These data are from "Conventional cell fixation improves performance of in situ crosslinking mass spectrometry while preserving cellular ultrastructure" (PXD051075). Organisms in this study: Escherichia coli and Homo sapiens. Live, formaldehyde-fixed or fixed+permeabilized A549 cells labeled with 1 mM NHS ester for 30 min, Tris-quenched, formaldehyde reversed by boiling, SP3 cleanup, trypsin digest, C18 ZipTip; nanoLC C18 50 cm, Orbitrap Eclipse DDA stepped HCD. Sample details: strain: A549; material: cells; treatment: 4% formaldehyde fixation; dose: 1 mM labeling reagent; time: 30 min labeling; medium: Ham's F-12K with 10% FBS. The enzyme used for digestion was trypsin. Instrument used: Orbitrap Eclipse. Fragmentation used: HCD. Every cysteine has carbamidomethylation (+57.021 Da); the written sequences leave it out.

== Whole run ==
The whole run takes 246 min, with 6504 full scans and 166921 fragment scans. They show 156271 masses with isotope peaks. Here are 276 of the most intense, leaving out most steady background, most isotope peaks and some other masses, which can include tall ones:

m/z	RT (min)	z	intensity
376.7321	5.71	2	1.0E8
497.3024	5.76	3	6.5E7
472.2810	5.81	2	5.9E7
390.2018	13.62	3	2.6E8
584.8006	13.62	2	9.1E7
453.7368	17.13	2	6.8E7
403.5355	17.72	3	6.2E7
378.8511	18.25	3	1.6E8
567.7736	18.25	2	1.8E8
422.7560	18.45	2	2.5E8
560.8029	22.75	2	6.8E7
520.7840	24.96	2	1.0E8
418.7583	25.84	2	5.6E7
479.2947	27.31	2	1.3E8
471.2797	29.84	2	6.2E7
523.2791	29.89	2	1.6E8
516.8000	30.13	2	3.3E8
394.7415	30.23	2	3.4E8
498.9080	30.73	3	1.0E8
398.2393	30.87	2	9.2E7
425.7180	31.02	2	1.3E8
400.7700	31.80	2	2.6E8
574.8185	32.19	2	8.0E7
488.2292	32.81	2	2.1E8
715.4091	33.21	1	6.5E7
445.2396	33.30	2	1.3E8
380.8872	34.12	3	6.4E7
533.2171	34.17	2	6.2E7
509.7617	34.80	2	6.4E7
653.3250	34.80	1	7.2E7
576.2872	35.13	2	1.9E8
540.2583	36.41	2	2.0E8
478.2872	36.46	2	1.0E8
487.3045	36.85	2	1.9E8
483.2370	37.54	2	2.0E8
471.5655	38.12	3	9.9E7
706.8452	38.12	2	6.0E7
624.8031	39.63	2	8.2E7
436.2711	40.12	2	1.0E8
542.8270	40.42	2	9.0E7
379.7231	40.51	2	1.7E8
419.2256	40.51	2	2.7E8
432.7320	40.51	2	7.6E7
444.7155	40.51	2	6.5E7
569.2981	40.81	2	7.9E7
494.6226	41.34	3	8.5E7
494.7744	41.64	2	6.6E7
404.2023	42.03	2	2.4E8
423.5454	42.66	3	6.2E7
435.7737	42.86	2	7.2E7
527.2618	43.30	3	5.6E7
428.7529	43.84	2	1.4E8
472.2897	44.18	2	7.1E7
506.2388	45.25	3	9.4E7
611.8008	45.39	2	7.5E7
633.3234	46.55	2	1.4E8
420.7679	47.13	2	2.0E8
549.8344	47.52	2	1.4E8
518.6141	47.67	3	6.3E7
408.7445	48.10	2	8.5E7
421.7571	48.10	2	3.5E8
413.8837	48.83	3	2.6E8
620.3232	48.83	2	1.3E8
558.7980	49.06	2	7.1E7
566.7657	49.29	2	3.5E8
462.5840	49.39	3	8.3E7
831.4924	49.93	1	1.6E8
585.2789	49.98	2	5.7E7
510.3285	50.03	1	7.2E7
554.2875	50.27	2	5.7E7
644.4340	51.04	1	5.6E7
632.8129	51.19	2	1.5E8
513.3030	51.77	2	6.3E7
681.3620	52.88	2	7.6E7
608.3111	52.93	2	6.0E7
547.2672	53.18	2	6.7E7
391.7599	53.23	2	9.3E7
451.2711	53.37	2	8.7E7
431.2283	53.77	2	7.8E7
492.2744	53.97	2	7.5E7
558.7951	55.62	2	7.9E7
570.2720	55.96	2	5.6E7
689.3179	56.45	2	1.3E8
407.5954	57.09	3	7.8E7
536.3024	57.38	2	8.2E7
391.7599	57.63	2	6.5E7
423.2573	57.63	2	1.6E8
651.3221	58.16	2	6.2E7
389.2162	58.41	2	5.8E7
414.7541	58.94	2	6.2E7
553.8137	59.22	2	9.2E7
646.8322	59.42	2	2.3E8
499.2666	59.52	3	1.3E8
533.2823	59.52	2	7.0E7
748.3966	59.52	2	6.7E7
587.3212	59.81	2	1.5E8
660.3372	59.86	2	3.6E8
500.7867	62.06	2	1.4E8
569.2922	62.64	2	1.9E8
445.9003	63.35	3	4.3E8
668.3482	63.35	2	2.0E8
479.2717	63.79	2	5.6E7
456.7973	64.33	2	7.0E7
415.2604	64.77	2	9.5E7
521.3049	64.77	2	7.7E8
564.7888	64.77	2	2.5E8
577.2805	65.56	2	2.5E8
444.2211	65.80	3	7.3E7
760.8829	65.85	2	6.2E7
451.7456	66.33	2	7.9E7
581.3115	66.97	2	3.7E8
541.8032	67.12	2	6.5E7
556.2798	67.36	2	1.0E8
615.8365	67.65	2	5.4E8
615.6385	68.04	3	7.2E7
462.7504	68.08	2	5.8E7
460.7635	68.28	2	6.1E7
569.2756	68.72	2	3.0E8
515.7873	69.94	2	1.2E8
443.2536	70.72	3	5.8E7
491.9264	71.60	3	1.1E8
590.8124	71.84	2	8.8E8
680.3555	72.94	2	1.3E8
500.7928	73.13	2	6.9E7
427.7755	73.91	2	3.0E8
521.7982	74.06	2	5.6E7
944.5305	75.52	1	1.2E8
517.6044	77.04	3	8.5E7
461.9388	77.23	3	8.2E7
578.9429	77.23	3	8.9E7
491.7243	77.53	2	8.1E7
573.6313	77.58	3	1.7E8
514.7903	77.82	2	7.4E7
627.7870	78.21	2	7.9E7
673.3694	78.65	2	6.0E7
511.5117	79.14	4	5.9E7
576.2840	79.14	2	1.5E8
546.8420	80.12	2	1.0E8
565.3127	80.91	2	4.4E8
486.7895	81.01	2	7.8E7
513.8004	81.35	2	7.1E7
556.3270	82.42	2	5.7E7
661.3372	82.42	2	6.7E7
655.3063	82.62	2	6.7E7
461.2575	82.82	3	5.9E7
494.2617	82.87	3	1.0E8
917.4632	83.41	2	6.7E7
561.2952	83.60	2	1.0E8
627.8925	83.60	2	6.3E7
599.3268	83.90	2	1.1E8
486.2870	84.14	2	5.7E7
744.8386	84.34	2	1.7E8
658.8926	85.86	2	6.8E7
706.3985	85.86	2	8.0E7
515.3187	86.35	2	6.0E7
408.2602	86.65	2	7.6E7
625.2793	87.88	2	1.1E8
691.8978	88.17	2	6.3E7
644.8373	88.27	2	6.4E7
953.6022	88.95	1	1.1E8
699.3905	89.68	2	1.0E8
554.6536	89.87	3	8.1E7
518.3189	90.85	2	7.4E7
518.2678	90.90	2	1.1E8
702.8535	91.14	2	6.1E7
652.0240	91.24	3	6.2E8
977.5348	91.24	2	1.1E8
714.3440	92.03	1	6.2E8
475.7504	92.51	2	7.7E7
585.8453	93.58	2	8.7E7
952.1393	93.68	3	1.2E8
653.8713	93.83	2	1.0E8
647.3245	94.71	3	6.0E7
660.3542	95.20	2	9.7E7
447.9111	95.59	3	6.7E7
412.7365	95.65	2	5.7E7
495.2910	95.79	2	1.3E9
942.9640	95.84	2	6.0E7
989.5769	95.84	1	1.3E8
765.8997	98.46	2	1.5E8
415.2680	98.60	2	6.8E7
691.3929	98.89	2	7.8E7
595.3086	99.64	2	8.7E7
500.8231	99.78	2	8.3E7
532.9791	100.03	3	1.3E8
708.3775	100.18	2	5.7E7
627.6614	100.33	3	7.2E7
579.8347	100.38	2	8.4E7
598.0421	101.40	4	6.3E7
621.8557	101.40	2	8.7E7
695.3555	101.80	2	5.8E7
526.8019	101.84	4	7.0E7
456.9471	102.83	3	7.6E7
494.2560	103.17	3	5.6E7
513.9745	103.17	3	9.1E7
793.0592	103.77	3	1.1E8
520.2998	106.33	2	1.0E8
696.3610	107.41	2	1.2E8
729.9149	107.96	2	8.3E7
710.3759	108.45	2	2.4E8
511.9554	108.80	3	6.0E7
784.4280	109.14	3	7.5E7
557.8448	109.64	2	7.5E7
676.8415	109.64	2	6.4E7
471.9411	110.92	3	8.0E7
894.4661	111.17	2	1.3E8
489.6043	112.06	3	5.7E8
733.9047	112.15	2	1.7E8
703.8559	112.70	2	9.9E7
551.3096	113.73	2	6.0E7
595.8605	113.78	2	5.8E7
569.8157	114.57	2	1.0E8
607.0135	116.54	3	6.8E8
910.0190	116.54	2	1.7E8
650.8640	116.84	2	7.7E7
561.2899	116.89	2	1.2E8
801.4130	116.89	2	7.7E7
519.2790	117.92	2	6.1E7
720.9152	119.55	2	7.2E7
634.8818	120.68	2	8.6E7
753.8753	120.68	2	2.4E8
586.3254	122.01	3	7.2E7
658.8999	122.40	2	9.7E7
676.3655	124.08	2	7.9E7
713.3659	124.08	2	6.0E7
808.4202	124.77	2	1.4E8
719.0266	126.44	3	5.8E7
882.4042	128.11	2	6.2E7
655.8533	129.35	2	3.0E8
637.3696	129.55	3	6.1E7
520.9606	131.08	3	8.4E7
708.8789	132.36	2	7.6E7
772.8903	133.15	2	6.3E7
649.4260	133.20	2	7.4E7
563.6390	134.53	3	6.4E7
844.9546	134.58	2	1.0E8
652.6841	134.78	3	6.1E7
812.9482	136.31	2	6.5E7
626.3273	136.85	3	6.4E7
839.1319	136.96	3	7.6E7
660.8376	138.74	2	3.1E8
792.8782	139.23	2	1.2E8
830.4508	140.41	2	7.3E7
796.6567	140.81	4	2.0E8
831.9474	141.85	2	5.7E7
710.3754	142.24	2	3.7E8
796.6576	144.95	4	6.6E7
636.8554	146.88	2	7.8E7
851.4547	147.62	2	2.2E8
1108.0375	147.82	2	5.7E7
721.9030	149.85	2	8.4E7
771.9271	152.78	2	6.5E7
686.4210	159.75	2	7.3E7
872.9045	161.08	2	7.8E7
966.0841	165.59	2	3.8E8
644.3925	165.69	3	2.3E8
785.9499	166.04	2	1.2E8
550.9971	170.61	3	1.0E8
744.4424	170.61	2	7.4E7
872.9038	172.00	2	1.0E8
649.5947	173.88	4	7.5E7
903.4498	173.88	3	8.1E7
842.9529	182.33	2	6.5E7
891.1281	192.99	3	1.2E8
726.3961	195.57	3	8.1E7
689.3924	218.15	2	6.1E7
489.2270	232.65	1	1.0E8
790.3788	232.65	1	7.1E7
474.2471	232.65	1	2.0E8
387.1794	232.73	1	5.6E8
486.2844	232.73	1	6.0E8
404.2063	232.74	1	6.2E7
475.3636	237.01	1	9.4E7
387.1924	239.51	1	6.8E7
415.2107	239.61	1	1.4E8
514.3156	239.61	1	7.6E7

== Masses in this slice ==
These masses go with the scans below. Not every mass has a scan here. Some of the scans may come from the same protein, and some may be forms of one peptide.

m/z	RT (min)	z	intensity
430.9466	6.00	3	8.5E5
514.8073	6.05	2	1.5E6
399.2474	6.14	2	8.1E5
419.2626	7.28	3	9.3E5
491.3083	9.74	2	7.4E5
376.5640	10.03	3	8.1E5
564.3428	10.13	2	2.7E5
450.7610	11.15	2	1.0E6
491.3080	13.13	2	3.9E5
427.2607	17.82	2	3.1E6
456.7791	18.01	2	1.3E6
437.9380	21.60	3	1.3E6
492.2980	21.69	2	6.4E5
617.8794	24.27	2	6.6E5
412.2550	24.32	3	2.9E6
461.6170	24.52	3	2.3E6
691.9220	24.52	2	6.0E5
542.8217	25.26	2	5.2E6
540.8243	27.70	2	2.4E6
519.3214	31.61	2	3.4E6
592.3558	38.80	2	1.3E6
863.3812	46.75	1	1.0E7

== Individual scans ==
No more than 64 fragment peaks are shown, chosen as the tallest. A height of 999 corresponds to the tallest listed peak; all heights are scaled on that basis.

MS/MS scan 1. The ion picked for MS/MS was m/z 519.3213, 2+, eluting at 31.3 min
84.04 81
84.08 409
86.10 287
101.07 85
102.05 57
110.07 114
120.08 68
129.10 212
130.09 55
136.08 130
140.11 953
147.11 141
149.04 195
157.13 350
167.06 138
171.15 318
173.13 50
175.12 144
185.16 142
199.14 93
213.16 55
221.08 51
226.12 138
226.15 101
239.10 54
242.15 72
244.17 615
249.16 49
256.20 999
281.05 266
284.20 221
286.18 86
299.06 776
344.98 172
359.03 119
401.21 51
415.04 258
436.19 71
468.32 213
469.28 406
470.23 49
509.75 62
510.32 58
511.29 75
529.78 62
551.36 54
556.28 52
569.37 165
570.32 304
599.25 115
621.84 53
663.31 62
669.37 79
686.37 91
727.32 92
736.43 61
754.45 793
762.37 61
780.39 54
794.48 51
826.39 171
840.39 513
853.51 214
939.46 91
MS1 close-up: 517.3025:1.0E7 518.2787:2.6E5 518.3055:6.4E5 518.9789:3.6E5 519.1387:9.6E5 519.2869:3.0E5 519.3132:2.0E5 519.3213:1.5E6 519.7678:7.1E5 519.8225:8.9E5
Peak identities:
ion	m/z
y1 +K	147.11
y2 +P	244.17
y4 +PQ	469.28
y5 +T	570.32
y6 +K(+56.03)	754.45
y7 +V	853.51
b2 +K(+56.03)V	284.20
b3 +K(+56.03)	468.32
b4 +T	569.37
b6 +PQ	794.48
y1-H2O	129.10
y1-NH3	130.09
y2-H2O	226.15
y6-H2O	736.43
b4-H2O	551.36
a1	157.13
a2	256.20
p-H2O(2+)	510.32
int(K(+56.03)TPQ)	511.29
Q-NH3 immonium	84.04
K-NH3 immonium	84.08
Q immonium	101.07
Candidate: K(+56.03)VK(+56.03)TPQPK [0.85]; alternatively something else [0.15]

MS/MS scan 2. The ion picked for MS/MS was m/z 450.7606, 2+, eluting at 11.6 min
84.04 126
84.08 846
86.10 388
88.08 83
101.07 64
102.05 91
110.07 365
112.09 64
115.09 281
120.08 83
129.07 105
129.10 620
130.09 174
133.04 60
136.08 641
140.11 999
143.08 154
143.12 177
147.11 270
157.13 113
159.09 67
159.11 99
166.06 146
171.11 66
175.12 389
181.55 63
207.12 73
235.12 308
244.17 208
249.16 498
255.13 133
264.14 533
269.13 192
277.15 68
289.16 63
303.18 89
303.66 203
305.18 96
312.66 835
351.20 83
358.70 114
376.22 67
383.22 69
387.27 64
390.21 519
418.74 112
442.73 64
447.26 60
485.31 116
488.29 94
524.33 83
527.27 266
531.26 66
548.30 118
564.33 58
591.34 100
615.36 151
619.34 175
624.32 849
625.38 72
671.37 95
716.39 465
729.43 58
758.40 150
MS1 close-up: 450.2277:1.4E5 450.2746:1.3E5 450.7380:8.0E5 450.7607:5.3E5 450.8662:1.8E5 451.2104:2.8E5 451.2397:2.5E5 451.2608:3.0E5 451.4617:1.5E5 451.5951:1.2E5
Peak identities:
ion	m/z
y1 +K	147.11
y3 +GT	305.18
y4 +A	376.22
y5 +A	447.26
y6 +T	548.30
y7 +A	619.34
y8 +P	716.39
y8(2+)	358.70
y1-H2O	129.10
y1-NH3	130.09
a1	157.13
K-NH3 immonium	84.08
Candidate: K(+56.03)PATAAGTK [0.40]; alternatively something else [0.60]

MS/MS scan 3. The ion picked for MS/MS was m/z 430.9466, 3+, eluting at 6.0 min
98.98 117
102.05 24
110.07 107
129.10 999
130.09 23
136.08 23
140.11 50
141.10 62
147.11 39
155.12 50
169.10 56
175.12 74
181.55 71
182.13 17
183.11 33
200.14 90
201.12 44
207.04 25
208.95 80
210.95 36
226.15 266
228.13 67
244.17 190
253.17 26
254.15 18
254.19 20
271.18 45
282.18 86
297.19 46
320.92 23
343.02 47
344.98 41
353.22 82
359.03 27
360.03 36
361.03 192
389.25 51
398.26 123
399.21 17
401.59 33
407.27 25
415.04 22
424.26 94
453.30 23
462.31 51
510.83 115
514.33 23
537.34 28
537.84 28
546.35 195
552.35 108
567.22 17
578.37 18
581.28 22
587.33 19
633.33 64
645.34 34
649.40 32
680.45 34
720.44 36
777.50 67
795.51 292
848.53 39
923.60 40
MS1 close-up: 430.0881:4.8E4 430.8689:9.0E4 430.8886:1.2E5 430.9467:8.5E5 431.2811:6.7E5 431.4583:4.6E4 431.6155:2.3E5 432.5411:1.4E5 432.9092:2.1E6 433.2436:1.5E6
Peak identities:
ion	m/z
y1 +K	147.11
y2 +P	244.17
y5 +AAK	514.33
y7 +PK(+56.03)	795.51
y7(2+)	398.26
y8 +K	923.60
y8(2+)	462.31
y9(2+) +P	510.83
y10(2+) +A	546.35
y11(3+) +K	407.27
b2 +AK	200.14
b3 +A	271.18
b6(2+) +PKP	297.19
b7 +K(+56.03)	777.50
b7(2+)	389.25
b8 +A	848.53
y1-H2O	129.10
y1-NH3	130.09
y2-H2O	226.15
b2-H2O	182.13
b2-NH3	183.11
b3-H2O	253.17
b3-NH3	254.15
int(PK(+56.03)A)	353.22
int(PK(+56.03)AA)	424.26
int(PK(+56.03)AAK)	552.35
int(PKPK(+56.03)A)	578.37
int(PKPK(+56.03)AA)	649.40
Candidate: AKAPKPK(+56.03)AAKPK [0.85]; alternatively something else [0.15]

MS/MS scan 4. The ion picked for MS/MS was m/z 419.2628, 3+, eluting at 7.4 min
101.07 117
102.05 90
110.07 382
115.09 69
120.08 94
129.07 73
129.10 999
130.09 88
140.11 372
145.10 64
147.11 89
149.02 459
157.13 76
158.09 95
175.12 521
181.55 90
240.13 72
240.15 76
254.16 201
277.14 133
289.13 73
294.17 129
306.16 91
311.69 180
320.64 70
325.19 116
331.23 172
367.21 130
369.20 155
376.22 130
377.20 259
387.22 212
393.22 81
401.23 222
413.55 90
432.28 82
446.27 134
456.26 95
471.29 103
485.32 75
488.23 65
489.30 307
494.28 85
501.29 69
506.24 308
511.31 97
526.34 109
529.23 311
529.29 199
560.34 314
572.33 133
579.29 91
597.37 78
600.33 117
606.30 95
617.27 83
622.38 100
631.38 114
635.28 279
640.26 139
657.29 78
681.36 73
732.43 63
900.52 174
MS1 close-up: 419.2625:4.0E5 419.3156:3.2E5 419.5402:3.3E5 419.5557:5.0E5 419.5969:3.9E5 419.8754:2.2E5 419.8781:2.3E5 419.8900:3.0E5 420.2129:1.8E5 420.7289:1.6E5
Peak identities:
ion	m/z
y1 +K	147.11
y2 +K(+56.03)	331.23
y3 +T	432.28
y4 +G	489.30
y5 +A	560.34
y6 +A	631.38
y7 +T	732.43
y9 +PA	900.52
y1-H2O	129.10
y1-NH3	130.09
y4-H2O	471.29
Candidate: VKKPATAAGTK(+56.03)K [0.90]

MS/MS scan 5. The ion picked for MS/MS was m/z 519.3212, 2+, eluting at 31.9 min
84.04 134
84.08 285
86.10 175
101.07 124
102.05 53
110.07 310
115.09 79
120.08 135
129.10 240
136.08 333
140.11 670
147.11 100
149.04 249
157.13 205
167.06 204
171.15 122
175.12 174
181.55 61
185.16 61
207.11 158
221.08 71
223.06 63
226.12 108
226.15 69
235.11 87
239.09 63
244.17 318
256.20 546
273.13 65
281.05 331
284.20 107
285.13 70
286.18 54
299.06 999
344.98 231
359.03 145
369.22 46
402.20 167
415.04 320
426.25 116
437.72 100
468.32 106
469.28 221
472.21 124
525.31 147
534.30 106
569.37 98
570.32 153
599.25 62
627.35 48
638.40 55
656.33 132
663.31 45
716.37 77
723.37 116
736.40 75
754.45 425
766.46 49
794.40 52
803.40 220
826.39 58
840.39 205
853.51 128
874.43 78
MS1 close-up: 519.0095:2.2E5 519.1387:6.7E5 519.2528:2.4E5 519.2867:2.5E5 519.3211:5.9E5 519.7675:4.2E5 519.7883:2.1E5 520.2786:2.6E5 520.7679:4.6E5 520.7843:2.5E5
Same precursor as scan 1. Shared peaks include that scan's b3, b4, y1, y2, y4, y5, y6 and y7.
Peak identities:
ion	m/z
y1 +K	147.11
y2 +P	244.17
y4 +PQ	469.28
y5 +T	570.32
y6 +K(+56.03)	754.45
y7 +V	853.51
b2 +K(+56.03)V	284.20
b3 +K(+56.03)	468.32
b4 +T	569.37
y1-H2O	129.10
y2-H2O	226.15
a1	157.13
a2	256.20
Q-NH3 immonium	84.04
K-NH3 immonium	84.08
Q immonium	101.07
Candidate: K(+56.03)VK(+56.03)TPQPK [0.90]

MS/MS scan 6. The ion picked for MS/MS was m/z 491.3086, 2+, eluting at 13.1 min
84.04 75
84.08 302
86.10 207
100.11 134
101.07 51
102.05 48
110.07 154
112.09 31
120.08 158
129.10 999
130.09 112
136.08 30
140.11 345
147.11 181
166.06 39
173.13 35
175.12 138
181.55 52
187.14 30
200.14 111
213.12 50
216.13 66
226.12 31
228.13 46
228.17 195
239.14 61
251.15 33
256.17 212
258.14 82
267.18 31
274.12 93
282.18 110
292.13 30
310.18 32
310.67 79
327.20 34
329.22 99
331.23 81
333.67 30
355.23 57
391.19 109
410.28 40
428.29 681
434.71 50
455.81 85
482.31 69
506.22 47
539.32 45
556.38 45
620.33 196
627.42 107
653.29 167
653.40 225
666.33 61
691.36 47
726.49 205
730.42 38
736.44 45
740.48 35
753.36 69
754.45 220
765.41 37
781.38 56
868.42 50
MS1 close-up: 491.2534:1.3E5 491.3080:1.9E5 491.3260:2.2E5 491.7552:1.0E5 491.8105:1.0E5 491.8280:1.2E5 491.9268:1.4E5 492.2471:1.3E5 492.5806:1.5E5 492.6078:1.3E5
Peak identities:
ion	m/z
y1 +K	147.11
y2 +K(+56.03)	331.23
y3 +P	428.29
y5 +PQ	653.40
y5(2+)	327.20
y6 +T	754.45
b2 +VK	228.17
b3 +T	329.22
y1-H2O	129.10
y1-NH3	130.09
y3-H2O	410.28
y4-NH3	539.32
y6-H2O	736.44
p-H2O(2+)	482.31
Q-NH3 immonium	84.04
K-NH3 immonium	84.08
Q immonium	101.07
Candidate: VKTPQPK(+56.03)K [0.90]

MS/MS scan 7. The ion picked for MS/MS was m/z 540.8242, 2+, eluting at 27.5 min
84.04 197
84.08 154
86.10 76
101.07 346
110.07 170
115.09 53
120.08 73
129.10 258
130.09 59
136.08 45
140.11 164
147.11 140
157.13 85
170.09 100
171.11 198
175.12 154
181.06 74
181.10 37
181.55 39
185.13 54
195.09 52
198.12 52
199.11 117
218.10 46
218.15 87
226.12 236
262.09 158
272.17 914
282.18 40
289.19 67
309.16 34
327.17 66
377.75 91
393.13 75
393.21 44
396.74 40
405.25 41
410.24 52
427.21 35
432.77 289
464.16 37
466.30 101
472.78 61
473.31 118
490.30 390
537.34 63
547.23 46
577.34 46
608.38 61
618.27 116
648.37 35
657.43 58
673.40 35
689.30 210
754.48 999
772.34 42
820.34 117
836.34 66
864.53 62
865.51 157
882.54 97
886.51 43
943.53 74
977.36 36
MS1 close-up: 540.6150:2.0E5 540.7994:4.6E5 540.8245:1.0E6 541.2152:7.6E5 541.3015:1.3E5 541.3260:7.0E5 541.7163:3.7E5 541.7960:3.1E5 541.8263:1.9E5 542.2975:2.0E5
Peak identities:
ion	m/z
y1 +K	147.11
y2 +A	218.15
y3 +A	289.19
y4 +K(+56.03)	473.31
y5 +K(+56.03)	657.43
y6 +P	754.48
y6(2+)	377.75
y7 +Q	882.54
y8(2+) +P	490.30
b2 +TP	199.11
b3 +Q	327.17
b6(2+) +PK(+56.03)K(+56.03)	396.74
y1-H2O	129.10
y1-NH3	130.09
y7-NH3	865.51
b2-H2O	181.10
b3-H2O	309.16
a2	171.11
int(QPK(+56.03))	410.24
int(PK(+56.03)K(+56.03))	466.30
int(PK(+56.03)K(+56.03)A)	537.34
int(PK(+56.03)K(+56.03)AA)	608.38
Q-NH3 immonium	84.04
K-NH3 immonium	84.08
Q immonium	101.07
Candidate: TPQPK(+56.03)K(+56.03)AAK [0.90]

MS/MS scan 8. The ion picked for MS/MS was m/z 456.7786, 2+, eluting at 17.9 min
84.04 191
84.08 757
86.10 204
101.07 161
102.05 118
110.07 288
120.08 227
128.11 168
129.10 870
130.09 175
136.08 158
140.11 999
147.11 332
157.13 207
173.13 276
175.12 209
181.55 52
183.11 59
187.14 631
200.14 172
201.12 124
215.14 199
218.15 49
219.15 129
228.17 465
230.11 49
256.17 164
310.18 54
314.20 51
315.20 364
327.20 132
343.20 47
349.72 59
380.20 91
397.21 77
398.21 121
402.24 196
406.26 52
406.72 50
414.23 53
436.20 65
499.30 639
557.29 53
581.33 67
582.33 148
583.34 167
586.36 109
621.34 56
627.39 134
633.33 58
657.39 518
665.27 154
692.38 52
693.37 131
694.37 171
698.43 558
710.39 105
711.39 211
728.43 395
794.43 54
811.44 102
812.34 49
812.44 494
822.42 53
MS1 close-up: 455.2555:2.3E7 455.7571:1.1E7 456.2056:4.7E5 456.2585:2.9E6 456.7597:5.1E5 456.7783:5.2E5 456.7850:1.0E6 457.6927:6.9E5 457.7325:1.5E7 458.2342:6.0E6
Peak identities:
ion	m/z
y1 +K	147.11
y2 +A	218.15
y3 +P	315.20
y4 +S	402.24
y5 +K(+56.03)	586.36
y6 +A	657.39
y7 +A	728.43
b2 +(+56.03)-KA	256.17
b3 +A	327.20
y1-H2O	129.10
y1-NH3	130.09
y2-H2O	200.14
y2-NH3	201.12
b3-NH3	310.18
b5-NH3	581.33
a1	157.13
a2	228.17
int(AK(+56.03)S)	343.20
int(AAK(+56.03)S)	414.23
K-NH3 immonium	84.08
Candidate: (+56.03)-KAAK(+56.03)SPAK [0.50]; alternatively K(+56.03)AAK(+56.03)SPAK [0.40]

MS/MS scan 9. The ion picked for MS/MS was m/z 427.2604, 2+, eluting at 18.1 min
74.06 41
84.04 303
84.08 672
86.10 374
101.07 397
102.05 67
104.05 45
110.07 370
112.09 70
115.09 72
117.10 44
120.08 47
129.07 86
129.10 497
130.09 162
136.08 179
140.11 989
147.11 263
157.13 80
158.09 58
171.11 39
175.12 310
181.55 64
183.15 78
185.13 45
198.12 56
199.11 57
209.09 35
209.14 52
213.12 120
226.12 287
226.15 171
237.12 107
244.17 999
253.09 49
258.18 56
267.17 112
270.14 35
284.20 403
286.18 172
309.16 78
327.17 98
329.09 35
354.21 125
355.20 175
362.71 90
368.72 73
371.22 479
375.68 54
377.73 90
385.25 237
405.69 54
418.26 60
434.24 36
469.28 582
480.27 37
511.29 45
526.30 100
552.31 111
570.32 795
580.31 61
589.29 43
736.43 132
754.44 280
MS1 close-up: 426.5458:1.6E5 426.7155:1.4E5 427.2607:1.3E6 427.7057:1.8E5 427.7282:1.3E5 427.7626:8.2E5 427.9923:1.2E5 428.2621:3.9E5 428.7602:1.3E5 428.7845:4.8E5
Relative to scan 5, the neutral mass is about 184.12 Da lighter. Recurring here: that scan's y1, y2, y4, y5 and y6. Moved by the same mass: that scan's b3 to 284.20 (b2 here), b4 to 385.25 (b3 here).
Peak identities:
ion	m/z
y1 +K	147.11
y2 +P	244.17
y4 +PQ	469.28
y5 +T	570.32
y6 +K(+56.03)	754.44
y6(2+)	377.73
b2 +VK(+56.03)	284.20
b3 +T	385.25
y1-H2O	129.10
y1-NH3	130.09
y2-H2O	226.15
y3-H2O	354.21
y3-NH3	355.20
y5-H2O	552.31
y6-H2O	736.43
y6-H2O(2+)	368.72
b2-NH3	267.17
p-H2O(2+)	418.26
int(TPQ-H2O)	309.16
int(TPQ)	327.17
int(K(+56.03)TPQ)	511.29
T immonium	74.06
Q-NH3 immonium	84.04
K-NH3 immonium	84.08
Q immonium	101.07
Candidate: VK(+56.03)TPQPK [0.90]

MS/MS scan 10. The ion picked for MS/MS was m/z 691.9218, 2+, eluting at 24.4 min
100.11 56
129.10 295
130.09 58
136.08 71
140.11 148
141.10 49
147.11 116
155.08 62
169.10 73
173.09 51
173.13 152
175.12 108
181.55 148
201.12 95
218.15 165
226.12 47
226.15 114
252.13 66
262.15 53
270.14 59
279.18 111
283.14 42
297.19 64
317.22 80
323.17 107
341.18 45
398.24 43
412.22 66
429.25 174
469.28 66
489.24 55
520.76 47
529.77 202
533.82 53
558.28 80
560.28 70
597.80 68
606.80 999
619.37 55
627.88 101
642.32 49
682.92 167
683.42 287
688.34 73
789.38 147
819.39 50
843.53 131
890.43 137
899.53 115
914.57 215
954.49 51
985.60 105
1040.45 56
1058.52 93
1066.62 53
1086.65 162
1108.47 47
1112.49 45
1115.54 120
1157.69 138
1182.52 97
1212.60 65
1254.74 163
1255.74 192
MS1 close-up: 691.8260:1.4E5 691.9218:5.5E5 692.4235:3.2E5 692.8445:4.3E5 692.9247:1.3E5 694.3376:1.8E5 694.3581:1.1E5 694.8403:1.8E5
Peak identities:
ion	m/z
y1 +K	147.11
y2 +A	218.15
y3 +V	317.22
y7	843.53
y8 +A	914.57
y9 +A	985.60
y10 +T	1086.65
y11 +A	1157.69
y12 +P	1254.74
y12(2+)	627.88
b2 +KP	226.15
b3 +A	297.19
b4 +T	398.24
b5 +A	469.28
b10	1066.62
b10(2+)	533.82
y1-H2O	129.10
y1-NH3	130.09
y2-NH3	201.12
b3-H2O	279.18
b8-NH3(2+)	341.18
p-H2O(2+)	682.92
int(PAT-H2O)	252.13
int(PAT)	270.14
int(PATAA)	412.22
y12 isotope	1255.74
Candidate: KPATAAGTK(+56.03)K(+56.03)VAK [0.85]; alternatively something else [0.15]

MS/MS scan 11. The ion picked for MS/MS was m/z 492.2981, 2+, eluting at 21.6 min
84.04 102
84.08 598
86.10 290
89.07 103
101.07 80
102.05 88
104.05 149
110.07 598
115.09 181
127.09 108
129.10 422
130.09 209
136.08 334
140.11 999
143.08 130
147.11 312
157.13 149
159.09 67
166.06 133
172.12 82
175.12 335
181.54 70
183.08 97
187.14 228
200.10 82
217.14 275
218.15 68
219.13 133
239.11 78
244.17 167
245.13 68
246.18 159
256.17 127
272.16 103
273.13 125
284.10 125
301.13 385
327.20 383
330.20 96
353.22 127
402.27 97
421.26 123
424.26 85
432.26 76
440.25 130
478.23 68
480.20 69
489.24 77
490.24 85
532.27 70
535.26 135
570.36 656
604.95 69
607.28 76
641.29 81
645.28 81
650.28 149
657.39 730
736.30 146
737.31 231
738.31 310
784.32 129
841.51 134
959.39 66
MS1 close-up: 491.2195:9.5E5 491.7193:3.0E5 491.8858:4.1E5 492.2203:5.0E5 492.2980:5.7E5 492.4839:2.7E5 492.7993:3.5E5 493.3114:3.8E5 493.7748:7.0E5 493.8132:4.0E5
Peak identities:
ion	m/z
y1 +K	147.11
y2 +A	218.15
y3 +K(+56.03)	402.27
y5 +PA	570.36
y6 +S	657.39
y7 +K(+56.03)	841.51
y7(2+)	421.26
b2 +AA	143.08
b3 +K(+56.03)	327.20
y1-H2O	129.10
y1-NH3	130.09
a2	115.09
int(PAK(+56.03))	353.22
int(PAK(+56.03)A)	424.26
int(AK(+56.03)SP)	440.25
K-NH3 immonium	84.08
Candidate: AAK(+56.03)SPAK(+56.03)AK [0.90]

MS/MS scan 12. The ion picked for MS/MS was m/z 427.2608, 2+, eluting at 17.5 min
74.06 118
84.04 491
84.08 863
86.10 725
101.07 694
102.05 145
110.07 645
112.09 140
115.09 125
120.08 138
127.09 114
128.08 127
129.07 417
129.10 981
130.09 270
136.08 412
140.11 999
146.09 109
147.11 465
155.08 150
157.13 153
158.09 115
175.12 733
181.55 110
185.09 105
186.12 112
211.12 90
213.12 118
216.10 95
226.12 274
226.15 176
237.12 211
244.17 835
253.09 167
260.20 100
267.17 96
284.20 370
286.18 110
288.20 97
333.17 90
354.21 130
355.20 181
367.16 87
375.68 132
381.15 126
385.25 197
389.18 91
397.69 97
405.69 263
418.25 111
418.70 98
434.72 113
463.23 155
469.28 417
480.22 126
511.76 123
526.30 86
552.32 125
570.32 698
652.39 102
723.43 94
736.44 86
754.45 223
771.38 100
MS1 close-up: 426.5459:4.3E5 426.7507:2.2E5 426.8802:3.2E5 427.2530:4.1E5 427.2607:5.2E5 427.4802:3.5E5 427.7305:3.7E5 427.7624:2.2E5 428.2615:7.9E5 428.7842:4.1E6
Same precursor as scan 9. Shared peaks include that scan's b2, b3, y1, y2, y4, y5 and y6.
Peak identities:
ion	m/z
y1 +K	147.11
y2 +P	244.17
y4 +PQ	469.28
y5 +T	570.32
y6 +K(+56.03)	754.45
b2 +VK(+56.03)	284.20
b3 +T	385.25
y1-H2O	129.10
y1-NH3	130.09
y2-H2O	226.15
y3-H2O	354.21
y3-NH3	355.20
y5-H2O	552.32
y6-H2O	736.44
b2-NH3	267.17
T immonium	74.06
Q-NH3 immonium	84.04
K-NH3 immonium	84.08
Q immonium	101.07
Candidate: VK(+56.03)TPQPK [0.90]

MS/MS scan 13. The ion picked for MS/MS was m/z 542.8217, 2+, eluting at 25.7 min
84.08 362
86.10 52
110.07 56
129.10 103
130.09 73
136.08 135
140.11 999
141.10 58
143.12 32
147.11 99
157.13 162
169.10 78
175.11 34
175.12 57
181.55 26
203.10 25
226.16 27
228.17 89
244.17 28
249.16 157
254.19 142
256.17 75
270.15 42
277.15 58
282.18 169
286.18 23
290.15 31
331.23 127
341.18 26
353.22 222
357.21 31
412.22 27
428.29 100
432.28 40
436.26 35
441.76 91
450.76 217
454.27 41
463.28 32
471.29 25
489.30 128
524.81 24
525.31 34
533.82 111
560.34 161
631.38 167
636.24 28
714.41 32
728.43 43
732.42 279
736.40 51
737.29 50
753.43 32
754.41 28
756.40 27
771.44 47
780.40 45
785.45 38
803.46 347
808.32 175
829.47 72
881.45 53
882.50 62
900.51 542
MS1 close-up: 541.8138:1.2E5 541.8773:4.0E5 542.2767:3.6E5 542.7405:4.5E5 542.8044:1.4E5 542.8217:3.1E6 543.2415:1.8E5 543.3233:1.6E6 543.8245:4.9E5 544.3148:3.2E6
Compared with scan 4, this peptide measures about 171.14 Da lighter. Shared peaks include that scan's y1, y2, y3, y4, y5, y6, y7 and y9.
Peak identities:
ion	m/z
y1 +K	147.11
y2 +K(+56.03)	331.23
y3 +T	432.28
y4 +G	489.30
y5 +A	560.34
y6 +A	631.38
y7 +T	732.42
y8 +A	803.46
y9 +P	900.51
y9(2+)	450.76
b2 +K(+56.03)P	282.18
b3 +A	353.22
b4 +T	454.27
b5 +A	525.31
b8 +AGT	754.41
y1-H2O	129.10
y1-NH3	130.09
y4-H2O	471.29
y7-H2O	714.41
y8-H2O	785.45
y9-H2O	882.50
y9-H2O(2+)	441.76
b4-H2O	436.26
b8-H2O	736.40
a1	157.13
a2	254.19
p-H2O(2+)	533.82
int(PA-CO)	141.10
int(PA)	169.10
int(PAT)	270.15
int(TK(+56.03))	286.18
int(PATA)	341.18
int(PATAA)	412.22
K-NH3 immonium	84.08
Candidate: K(+56.03)PATAAGTK(+56.03)K [0.80]; alternatively (+56.03)-KPATAAGTK(+56.03)K [0.05]

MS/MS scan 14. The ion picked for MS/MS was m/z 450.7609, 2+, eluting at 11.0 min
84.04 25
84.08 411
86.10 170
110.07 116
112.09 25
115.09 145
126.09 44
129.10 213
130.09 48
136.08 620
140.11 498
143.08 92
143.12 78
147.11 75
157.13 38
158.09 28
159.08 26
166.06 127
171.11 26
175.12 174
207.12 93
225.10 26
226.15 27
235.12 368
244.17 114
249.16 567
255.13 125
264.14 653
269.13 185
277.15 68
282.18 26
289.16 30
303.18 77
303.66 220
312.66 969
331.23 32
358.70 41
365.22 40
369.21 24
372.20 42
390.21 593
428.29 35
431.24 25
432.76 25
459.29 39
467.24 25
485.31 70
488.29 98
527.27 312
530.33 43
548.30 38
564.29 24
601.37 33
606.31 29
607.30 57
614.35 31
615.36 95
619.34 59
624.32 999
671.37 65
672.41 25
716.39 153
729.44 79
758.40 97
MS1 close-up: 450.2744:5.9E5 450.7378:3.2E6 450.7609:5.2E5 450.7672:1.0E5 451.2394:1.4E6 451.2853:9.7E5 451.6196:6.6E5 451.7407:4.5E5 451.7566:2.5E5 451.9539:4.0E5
Peak identities:
ion	m/z
y1 +K	147.11
y6	548.30
y7 +A	619.34
y8 +P	716.39
y8(2+)	358.70
b2 +K(+56.03)P	282.18
y1-H2O	129.10
y1-NH3	130.09
a1	157.13
K-NH3 immonium	84.08
Candidate: K(+56.03)PATAAGTK [0.40]; alternatively something else [0.60]

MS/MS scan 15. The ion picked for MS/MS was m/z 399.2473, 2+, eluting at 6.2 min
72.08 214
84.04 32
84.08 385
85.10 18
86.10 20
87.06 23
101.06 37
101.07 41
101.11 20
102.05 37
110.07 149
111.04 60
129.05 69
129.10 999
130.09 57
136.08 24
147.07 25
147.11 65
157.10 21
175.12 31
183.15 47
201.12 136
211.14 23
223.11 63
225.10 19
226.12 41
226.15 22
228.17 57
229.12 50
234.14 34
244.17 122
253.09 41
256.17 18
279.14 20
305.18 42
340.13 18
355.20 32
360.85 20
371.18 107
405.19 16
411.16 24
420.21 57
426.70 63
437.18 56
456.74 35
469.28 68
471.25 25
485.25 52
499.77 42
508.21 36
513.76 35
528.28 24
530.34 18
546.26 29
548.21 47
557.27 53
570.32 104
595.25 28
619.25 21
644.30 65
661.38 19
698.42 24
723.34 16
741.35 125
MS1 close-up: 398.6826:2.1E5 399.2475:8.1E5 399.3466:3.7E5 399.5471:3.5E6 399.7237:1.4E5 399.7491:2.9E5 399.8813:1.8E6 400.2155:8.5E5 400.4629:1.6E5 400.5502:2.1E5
Compared with scan 9, the neutral mass is about 56.03 Da lighter. Recurring here: scan 9's y1, y2, y4 and y5. Shifted by that mass: that scan's b2 to 228.17, y6 to 698.42.
Peak identities:
ion	m/z
y1 +K	147.11
y2 +P	244.17
y4 +PQ	469.28
y5 +T	570.32
y6 +K	698.42
b2 +VK	228.17
y1-H2O	129.10
y1-NH3	130.09
y2-H2O	226.15
y3-NH3	355.20
b2-NH3	211.14
V immonium	72.08
Q-NH3 immonium	84.04
K-NH3 immonium	84.08
Q immonium	101.07
K immonium	101.11
Candidate: VKTPQPK [0.99]
Probable second peptide in the scan: VKVEPSHDASK [z=3] - y2 234.14, y3 305.18, y4 420.21, y5 557.27, y6 644.30, y7 741.35

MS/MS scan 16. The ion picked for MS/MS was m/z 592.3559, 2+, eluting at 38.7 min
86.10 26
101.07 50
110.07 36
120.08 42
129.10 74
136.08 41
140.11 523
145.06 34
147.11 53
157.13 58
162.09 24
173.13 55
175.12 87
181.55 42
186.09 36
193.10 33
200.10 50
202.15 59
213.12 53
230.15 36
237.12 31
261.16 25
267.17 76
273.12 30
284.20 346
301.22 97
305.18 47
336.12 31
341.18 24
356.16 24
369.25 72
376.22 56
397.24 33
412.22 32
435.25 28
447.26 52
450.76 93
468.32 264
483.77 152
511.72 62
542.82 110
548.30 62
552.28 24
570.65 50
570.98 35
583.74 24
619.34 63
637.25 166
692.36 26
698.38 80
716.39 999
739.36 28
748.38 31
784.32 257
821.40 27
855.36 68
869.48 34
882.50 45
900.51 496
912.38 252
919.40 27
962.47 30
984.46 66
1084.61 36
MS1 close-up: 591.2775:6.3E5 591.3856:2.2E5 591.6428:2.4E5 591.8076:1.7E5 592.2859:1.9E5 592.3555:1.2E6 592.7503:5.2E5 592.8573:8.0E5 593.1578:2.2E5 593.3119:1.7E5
Peak identities:
ion	m/z
y1 +K	147.11
y3 +GT	305.18
y4 +A	376.22
y5 +A	447.26
y6 +T	548.30
y7 +A	619.34
y8 +P	716.39
y9 +K(+56.03)	900.51
y9(2+)	450.76
y10(2+) +K(+56.03)	542.82
b2 +VK(+56.03)	284.20
b3 +K(+56.03)	468.32
y1-H2O	129.10
y2-H2O	230.15
y8-H2O	698.38
y9-H2O	882.50
b2-NH3	267.17
int(AAG)	200.10
int(PATA)	341.18
int(K(+56.03)K(+56.03))	369.25
int(PATAA)	412.22
Candidate: VK(+56.03)K(+56.03)PATAAGTK [0.90]

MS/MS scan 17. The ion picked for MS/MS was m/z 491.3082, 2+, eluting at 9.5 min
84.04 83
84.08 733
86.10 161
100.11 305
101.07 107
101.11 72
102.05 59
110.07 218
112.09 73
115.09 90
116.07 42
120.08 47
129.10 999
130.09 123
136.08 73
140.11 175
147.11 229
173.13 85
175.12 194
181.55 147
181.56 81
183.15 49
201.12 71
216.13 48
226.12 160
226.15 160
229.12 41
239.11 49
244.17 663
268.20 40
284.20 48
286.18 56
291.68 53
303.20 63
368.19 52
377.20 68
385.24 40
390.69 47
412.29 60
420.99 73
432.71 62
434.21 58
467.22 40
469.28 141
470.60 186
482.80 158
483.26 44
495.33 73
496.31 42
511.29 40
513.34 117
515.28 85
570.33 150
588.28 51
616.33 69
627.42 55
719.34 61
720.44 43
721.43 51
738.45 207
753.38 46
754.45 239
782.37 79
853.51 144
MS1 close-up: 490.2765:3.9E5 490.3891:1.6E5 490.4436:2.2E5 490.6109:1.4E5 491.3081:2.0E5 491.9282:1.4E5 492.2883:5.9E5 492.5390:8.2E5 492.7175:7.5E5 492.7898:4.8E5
Against scan 5, this peptide measures about 56.03 Da lighter. Recurring here: scan 5's y1, y2, y4, y5, y6 and y7. Moved by the same mass: that scan's b3 to 412.29, b4 to 513.34.
Peak identities:
ion	m/z
y1 +K	147.11
y2 +P	244.17
y4 +PQ	469.28
y5 +T	570.33
y6 +K(+56.03)	754.45
y7 +V	853.51
b3 +KVK(+56.03)	412.29
b4 +T	513.34
b6 +PQ	738.45
y1-H2O	129.10
y1-NH3	130.09
y2-H2O	226.15
b4-H2O	495.33
b4-NH3	496.31
b6-H2O	720.44
b6-NH3	721.43
a1	101.11
p-NH3(2+)	482.80
int(VK(+56.03)T)	385.24
int(K(+56.03)TPQ)	511.29
Q-NH3 immonium	84.04
K-NH3 immonium	84.08
Q immonium	101.07
Candidate: KVK(+56.03)TPQPK [0.90]

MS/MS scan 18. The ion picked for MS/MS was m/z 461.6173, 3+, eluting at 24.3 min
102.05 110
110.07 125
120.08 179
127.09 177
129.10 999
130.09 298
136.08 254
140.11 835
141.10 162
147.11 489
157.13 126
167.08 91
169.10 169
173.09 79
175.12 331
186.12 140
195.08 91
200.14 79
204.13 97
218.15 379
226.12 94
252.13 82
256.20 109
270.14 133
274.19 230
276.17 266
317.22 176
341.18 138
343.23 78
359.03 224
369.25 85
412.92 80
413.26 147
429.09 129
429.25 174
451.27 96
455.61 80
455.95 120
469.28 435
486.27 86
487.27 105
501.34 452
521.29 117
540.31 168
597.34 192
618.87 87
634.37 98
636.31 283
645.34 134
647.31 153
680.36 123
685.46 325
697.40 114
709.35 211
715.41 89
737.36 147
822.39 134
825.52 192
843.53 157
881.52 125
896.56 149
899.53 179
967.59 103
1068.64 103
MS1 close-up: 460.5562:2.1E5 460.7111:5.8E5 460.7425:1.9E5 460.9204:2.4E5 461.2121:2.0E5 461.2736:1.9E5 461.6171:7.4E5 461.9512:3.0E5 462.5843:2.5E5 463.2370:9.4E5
The same neutral mass as scan 10, at another charge and at about the same time. The peaks in common include that scan's b5, y1, y2, y3 and y7.
Peak identities:
ion	m/z
y1 +K	147.11
y2 +A	218.15
y3 +V	317.22
y4 +K(+56.03)	501.34
y5 +K(+56.03)	685.46
y5(2+)	343.23
y7 +GT	843.53
b5	469.28
b6 +A	540.31
b7 +G	597.34
b12(2+)	618.87
y1-H2O	129.10
y1-NH3	130.09
y2-H2O	200.14
y7-H2O	825.52
y7-H2O(2+)	413.26
y8-H2O	896.56
y9-H2O	967.59
y10-H2O	1068.64
b5-H2O	451.27
b8-NH3(2+)	341.18
p-H2O(3+)	455.61
int(PAT-H2O)	252.13
int(PAT)	270.14
p-H2O(3+) isotope	455.95
Candidate: KPATAAGTK(+56.03)K(+56.03)VAK [0.90]

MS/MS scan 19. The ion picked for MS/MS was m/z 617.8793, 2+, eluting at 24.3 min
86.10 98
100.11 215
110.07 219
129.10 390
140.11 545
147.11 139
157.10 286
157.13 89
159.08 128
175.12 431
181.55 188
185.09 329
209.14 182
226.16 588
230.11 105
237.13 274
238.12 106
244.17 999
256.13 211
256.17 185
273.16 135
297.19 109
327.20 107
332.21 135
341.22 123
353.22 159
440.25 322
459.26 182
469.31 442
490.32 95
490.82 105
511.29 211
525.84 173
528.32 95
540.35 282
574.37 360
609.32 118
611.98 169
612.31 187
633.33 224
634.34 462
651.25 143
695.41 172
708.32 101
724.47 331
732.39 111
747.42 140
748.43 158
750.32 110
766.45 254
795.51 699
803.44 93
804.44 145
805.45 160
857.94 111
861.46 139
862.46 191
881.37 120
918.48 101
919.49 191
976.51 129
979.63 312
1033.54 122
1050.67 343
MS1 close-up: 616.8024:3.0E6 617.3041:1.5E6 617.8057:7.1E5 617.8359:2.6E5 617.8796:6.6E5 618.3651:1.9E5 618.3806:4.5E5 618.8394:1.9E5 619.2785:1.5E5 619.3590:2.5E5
Peak identities:
ion	m/z
y1 +K	147.11
y2 +P	244.17
y4 +PK	469.31
y5 +A	540.35
y6 +K(+56.03)	724.47
y7 +A	795.51
y8 +K(+56.03)	979.63
y8(2+)	490.32
y9 +A	1050.67
y9(2+)	525.84
y10(2+) +P	574.37
b2 +SP	185.09
b3 +A	256.13
b4 +K(+56.03)	440.25
b5 +A	511.29
b6 +K(+56.03)	695.41
b7 +A	766.45
y1-H2O	129.10
y2-H2O	226.16
b3-H2O	238.12
a2	157.10
int(AK(+56.03))	256.17
int(APK)	297.19
int(AK(+56.03)A)	327.20
int(PAK(+56.03))	353.22
y8(2+) isotope	490.82
Candidate: SPAK(+56.03)AK(+56.03)APKPK [0.90]

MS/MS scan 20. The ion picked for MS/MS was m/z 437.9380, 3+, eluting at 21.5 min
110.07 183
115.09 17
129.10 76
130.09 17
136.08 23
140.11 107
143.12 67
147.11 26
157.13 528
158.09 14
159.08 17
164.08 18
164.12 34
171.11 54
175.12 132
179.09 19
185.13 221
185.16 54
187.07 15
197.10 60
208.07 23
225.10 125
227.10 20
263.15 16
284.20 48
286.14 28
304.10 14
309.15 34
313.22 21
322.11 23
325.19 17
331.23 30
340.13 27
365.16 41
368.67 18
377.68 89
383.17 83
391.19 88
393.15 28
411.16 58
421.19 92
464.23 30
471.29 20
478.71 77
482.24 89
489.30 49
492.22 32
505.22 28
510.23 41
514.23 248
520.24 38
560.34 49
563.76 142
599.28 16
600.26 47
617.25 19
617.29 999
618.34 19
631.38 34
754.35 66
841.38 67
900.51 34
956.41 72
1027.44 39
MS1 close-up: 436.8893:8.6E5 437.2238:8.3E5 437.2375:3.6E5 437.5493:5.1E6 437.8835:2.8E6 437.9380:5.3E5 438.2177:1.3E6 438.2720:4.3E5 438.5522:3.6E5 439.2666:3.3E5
Peak identities:
ion	m/z
y1 +K	147.11
y2 +K(+56.03)	331.23
y4 +GT	489.30
y5 +A	560.34
y6 +A	631.38
y9 +PAT	900.51
b2 +VK(+56.03)	284.20
y1-H2O	129.10
y1-NH3	130.09
y2-H2O	313.22
y4-H2O	471.29
Candidate: VK(+56.03)KPATAAGTK(+56.03)K [0.40]; alternatively something else [0.60]

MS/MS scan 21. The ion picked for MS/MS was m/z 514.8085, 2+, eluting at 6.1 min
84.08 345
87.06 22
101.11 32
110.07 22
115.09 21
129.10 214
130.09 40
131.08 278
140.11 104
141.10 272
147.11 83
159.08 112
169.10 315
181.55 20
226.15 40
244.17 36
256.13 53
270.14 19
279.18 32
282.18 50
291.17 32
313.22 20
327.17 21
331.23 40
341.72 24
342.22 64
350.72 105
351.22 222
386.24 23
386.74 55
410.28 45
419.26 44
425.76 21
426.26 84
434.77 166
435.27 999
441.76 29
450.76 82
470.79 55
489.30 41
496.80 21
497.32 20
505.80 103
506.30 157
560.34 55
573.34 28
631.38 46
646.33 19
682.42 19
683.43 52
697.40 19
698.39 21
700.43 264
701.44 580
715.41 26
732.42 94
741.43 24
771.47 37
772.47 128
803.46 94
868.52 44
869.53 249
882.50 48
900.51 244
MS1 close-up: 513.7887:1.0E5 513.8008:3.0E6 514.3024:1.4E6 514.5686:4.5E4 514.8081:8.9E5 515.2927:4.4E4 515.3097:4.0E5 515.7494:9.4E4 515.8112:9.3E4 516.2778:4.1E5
Compared with scan 4, the neutral mass is about 227.16 Da lighter. Shared peaks include that scan's y1, y2, y4, y5, y6, y7 and y9.
Peak identities:
ion	m/z
y1 +K	147.11
y2 +K(+56.03)	331.23
y4 +GT	489.30
y5 +A	560.34
y6 +A	631.38
y7 +T	732.42
y8 +A	803.46
y9 +P	900.51
y9(2+)	450.76
b2 +KP	226.15
b8	698.39
b9 +K(+56.03)	882.50
b9(2+)	441.76
y1-H2O	129.10
y1-NH3	130.09
y2-H2O	313.22
b3-H2O	279.18
a1	101.11
p-H2O(2+)	505.80
p-NH3(2+)	506.30
K-NH3 immonium	84.08
Candidate: KPATAAGTK(+56.03)K [0.90]

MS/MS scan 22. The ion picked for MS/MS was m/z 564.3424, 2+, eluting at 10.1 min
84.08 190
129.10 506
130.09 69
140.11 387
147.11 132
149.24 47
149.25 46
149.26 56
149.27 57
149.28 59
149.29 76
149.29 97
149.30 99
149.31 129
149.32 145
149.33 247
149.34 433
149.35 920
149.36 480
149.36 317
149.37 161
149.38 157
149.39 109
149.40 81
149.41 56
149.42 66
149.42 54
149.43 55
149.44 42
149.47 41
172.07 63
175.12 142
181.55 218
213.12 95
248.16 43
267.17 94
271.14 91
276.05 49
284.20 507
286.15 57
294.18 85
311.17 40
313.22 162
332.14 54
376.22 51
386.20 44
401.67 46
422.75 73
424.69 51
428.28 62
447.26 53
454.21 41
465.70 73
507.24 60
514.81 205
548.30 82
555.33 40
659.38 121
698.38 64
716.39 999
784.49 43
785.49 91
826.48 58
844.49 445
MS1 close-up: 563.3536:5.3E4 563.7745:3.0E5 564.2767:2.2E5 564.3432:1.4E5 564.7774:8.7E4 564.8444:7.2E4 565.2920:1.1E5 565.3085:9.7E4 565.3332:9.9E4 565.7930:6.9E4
Relative to scan 16, this peptide measures about 56.03 Da lighter. The peaks in common include that scan's b2, y1, y4, y5, y6 and y8. Shifted by that mass, divided by the ion's charge: that scan's y9 to 844.49, y9(2+) to 422.75, y10(2+) to 514.81.
Peak identities:
ion	m/z
y1 +K	147.11
y2 +T	248.16
y4 +AG	376.22
y5 +A	447.26
y6 +T	548.30
y8 +PA	716.39
y9 +K	844.49
y9(2+)	422.75
y10(2+) +K(+56.03)	514.81
b2 +VK(+56.03)	284.20
y1-H2O	129.10
y1-NH3	130.09
y8-H2O	698.38
y9-H2O	826.48
b2-NH3	267.17
K-NH3 immonium	84.08
Candidate: VK(+56.03)KPATAAGTK [0.90]

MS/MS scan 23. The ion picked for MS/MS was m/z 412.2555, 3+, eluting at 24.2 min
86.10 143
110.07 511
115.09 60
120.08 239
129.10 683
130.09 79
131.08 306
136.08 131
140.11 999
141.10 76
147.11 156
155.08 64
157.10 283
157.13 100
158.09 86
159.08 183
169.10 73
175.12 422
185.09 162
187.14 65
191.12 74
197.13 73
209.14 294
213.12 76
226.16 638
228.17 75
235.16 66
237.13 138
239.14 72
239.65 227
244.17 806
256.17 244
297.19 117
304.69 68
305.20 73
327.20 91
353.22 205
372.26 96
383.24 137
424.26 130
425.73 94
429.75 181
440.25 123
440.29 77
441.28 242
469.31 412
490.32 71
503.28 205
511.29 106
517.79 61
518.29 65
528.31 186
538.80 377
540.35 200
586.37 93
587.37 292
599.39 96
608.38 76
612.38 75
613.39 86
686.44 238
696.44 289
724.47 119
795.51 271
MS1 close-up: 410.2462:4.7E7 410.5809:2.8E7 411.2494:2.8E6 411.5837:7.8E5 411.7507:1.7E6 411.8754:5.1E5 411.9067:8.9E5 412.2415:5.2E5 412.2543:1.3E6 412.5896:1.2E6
Same neutral mass as scan 19, in a different charge state and at about the same time. The peaks in common include scan 19's b5, y1, y2, y4, y5, y6, y7 and y8(2+).
Peak identities:
ion	m/z
y1 +K	147.11
y2 +P	244.17
y3 +K	372.26
y4 +P	469.31
y4(2+)	235.16
y5 +A	540.35
y6 +K(+56.03)	724.47
y7 +A	795.51
y8(2+) +K(+56.03)	490.32
y10(3+) +PA	383.24
b2 +SP	185.09
b4 +AK(+56.03)	440.25
b5 +A	511.29
y1-H2O	129.10
y1-NH3	130.09
y2-H2O	226.16
a2	157.10
int(APK)	297.19
int(AK(+56.03)A)	327.20
int(PAK(+56.03))	353.22
int(PAK(+56.03)A)	424.26
int(K(+56.03)AK(+56.03))	440.29
int(PAK(+56.03)AK(+56.03))	608.38
Candidate: SPAK(+56.03)AK(+56.03)APKPK [0.90]

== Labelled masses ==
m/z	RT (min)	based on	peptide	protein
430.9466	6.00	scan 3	AKAPKPK(+56.03)AAKPK	H1-3
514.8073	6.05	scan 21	KPATAAGTK(+56.03)K	H1-3
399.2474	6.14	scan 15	VKTPQPK	H1-3
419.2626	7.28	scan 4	VKKPATAAGTK(+56.03)K	H1-3
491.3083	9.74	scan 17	KVK(+56.03)TPQPK	H1-3
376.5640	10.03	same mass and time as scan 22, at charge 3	VK(+56.03)KPATAAGTK	H1-3
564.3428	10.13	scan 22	VK(+56.03)KPATAAGTK	H1-3
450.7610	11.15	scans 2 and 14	K(+56.03)PATAAGTK (only a guess)	H1-3, if the peptide is right
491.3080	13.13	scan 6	VKTPQPK(+56.03)K	H1-3
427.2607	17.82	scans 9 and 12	VK(+56.03)TPQPK	H1-3
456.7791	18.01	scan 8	(+56.03)-KAAK(+56.03)SPAK (site uncertain)	H1-3
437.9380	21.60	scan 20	VK(+56.03)KPATAAGTK(+56.03)K (only a guess)	H1-3, if the peptide is right
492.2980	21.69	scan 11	AAK(+56.03)SPAK(+56.03)AK	H1-3
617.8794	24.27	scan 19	SPAK(+56.03)AK(+56.03)APKPK	H1-3
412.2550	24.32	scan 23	SPAK(+56.03)AK(+56.03)APKPK	H1-3
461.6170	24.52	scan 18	KPATAAGTK(+56.03)K(+56.03)VAK	H1-3
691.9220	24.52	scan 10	KPATAAGTK(+56.03)K(+56.03)VAK	H1-3
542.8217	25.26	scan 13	K(+56.03)PATAAGTK(+56.03)K (site uncertain)	H1-3
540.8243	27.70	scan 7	TPQPK(+56.03)K(+56.03)AAK	H1-3
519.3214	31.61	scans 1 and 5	K(+56.03)VK(+56.03)TPQPK	H1-3
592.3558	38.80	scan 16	VK(+56.03)K(+56.03)PATAAGTK	H1-3
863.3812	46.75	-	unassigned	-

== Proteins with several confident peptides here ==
- Scans 1, 3, 4, 5, 6, 7, 8, 9, 10, 11, 12, 13, 15, 16, 17, 18, 19, 21, 22 and 23: 12 peptides of Histone H1.3 (H1-3, P16402). These scans cover residues 159-173 and 177-204 of its 221 residues. Scans 2, 14 and 20 may belong here too.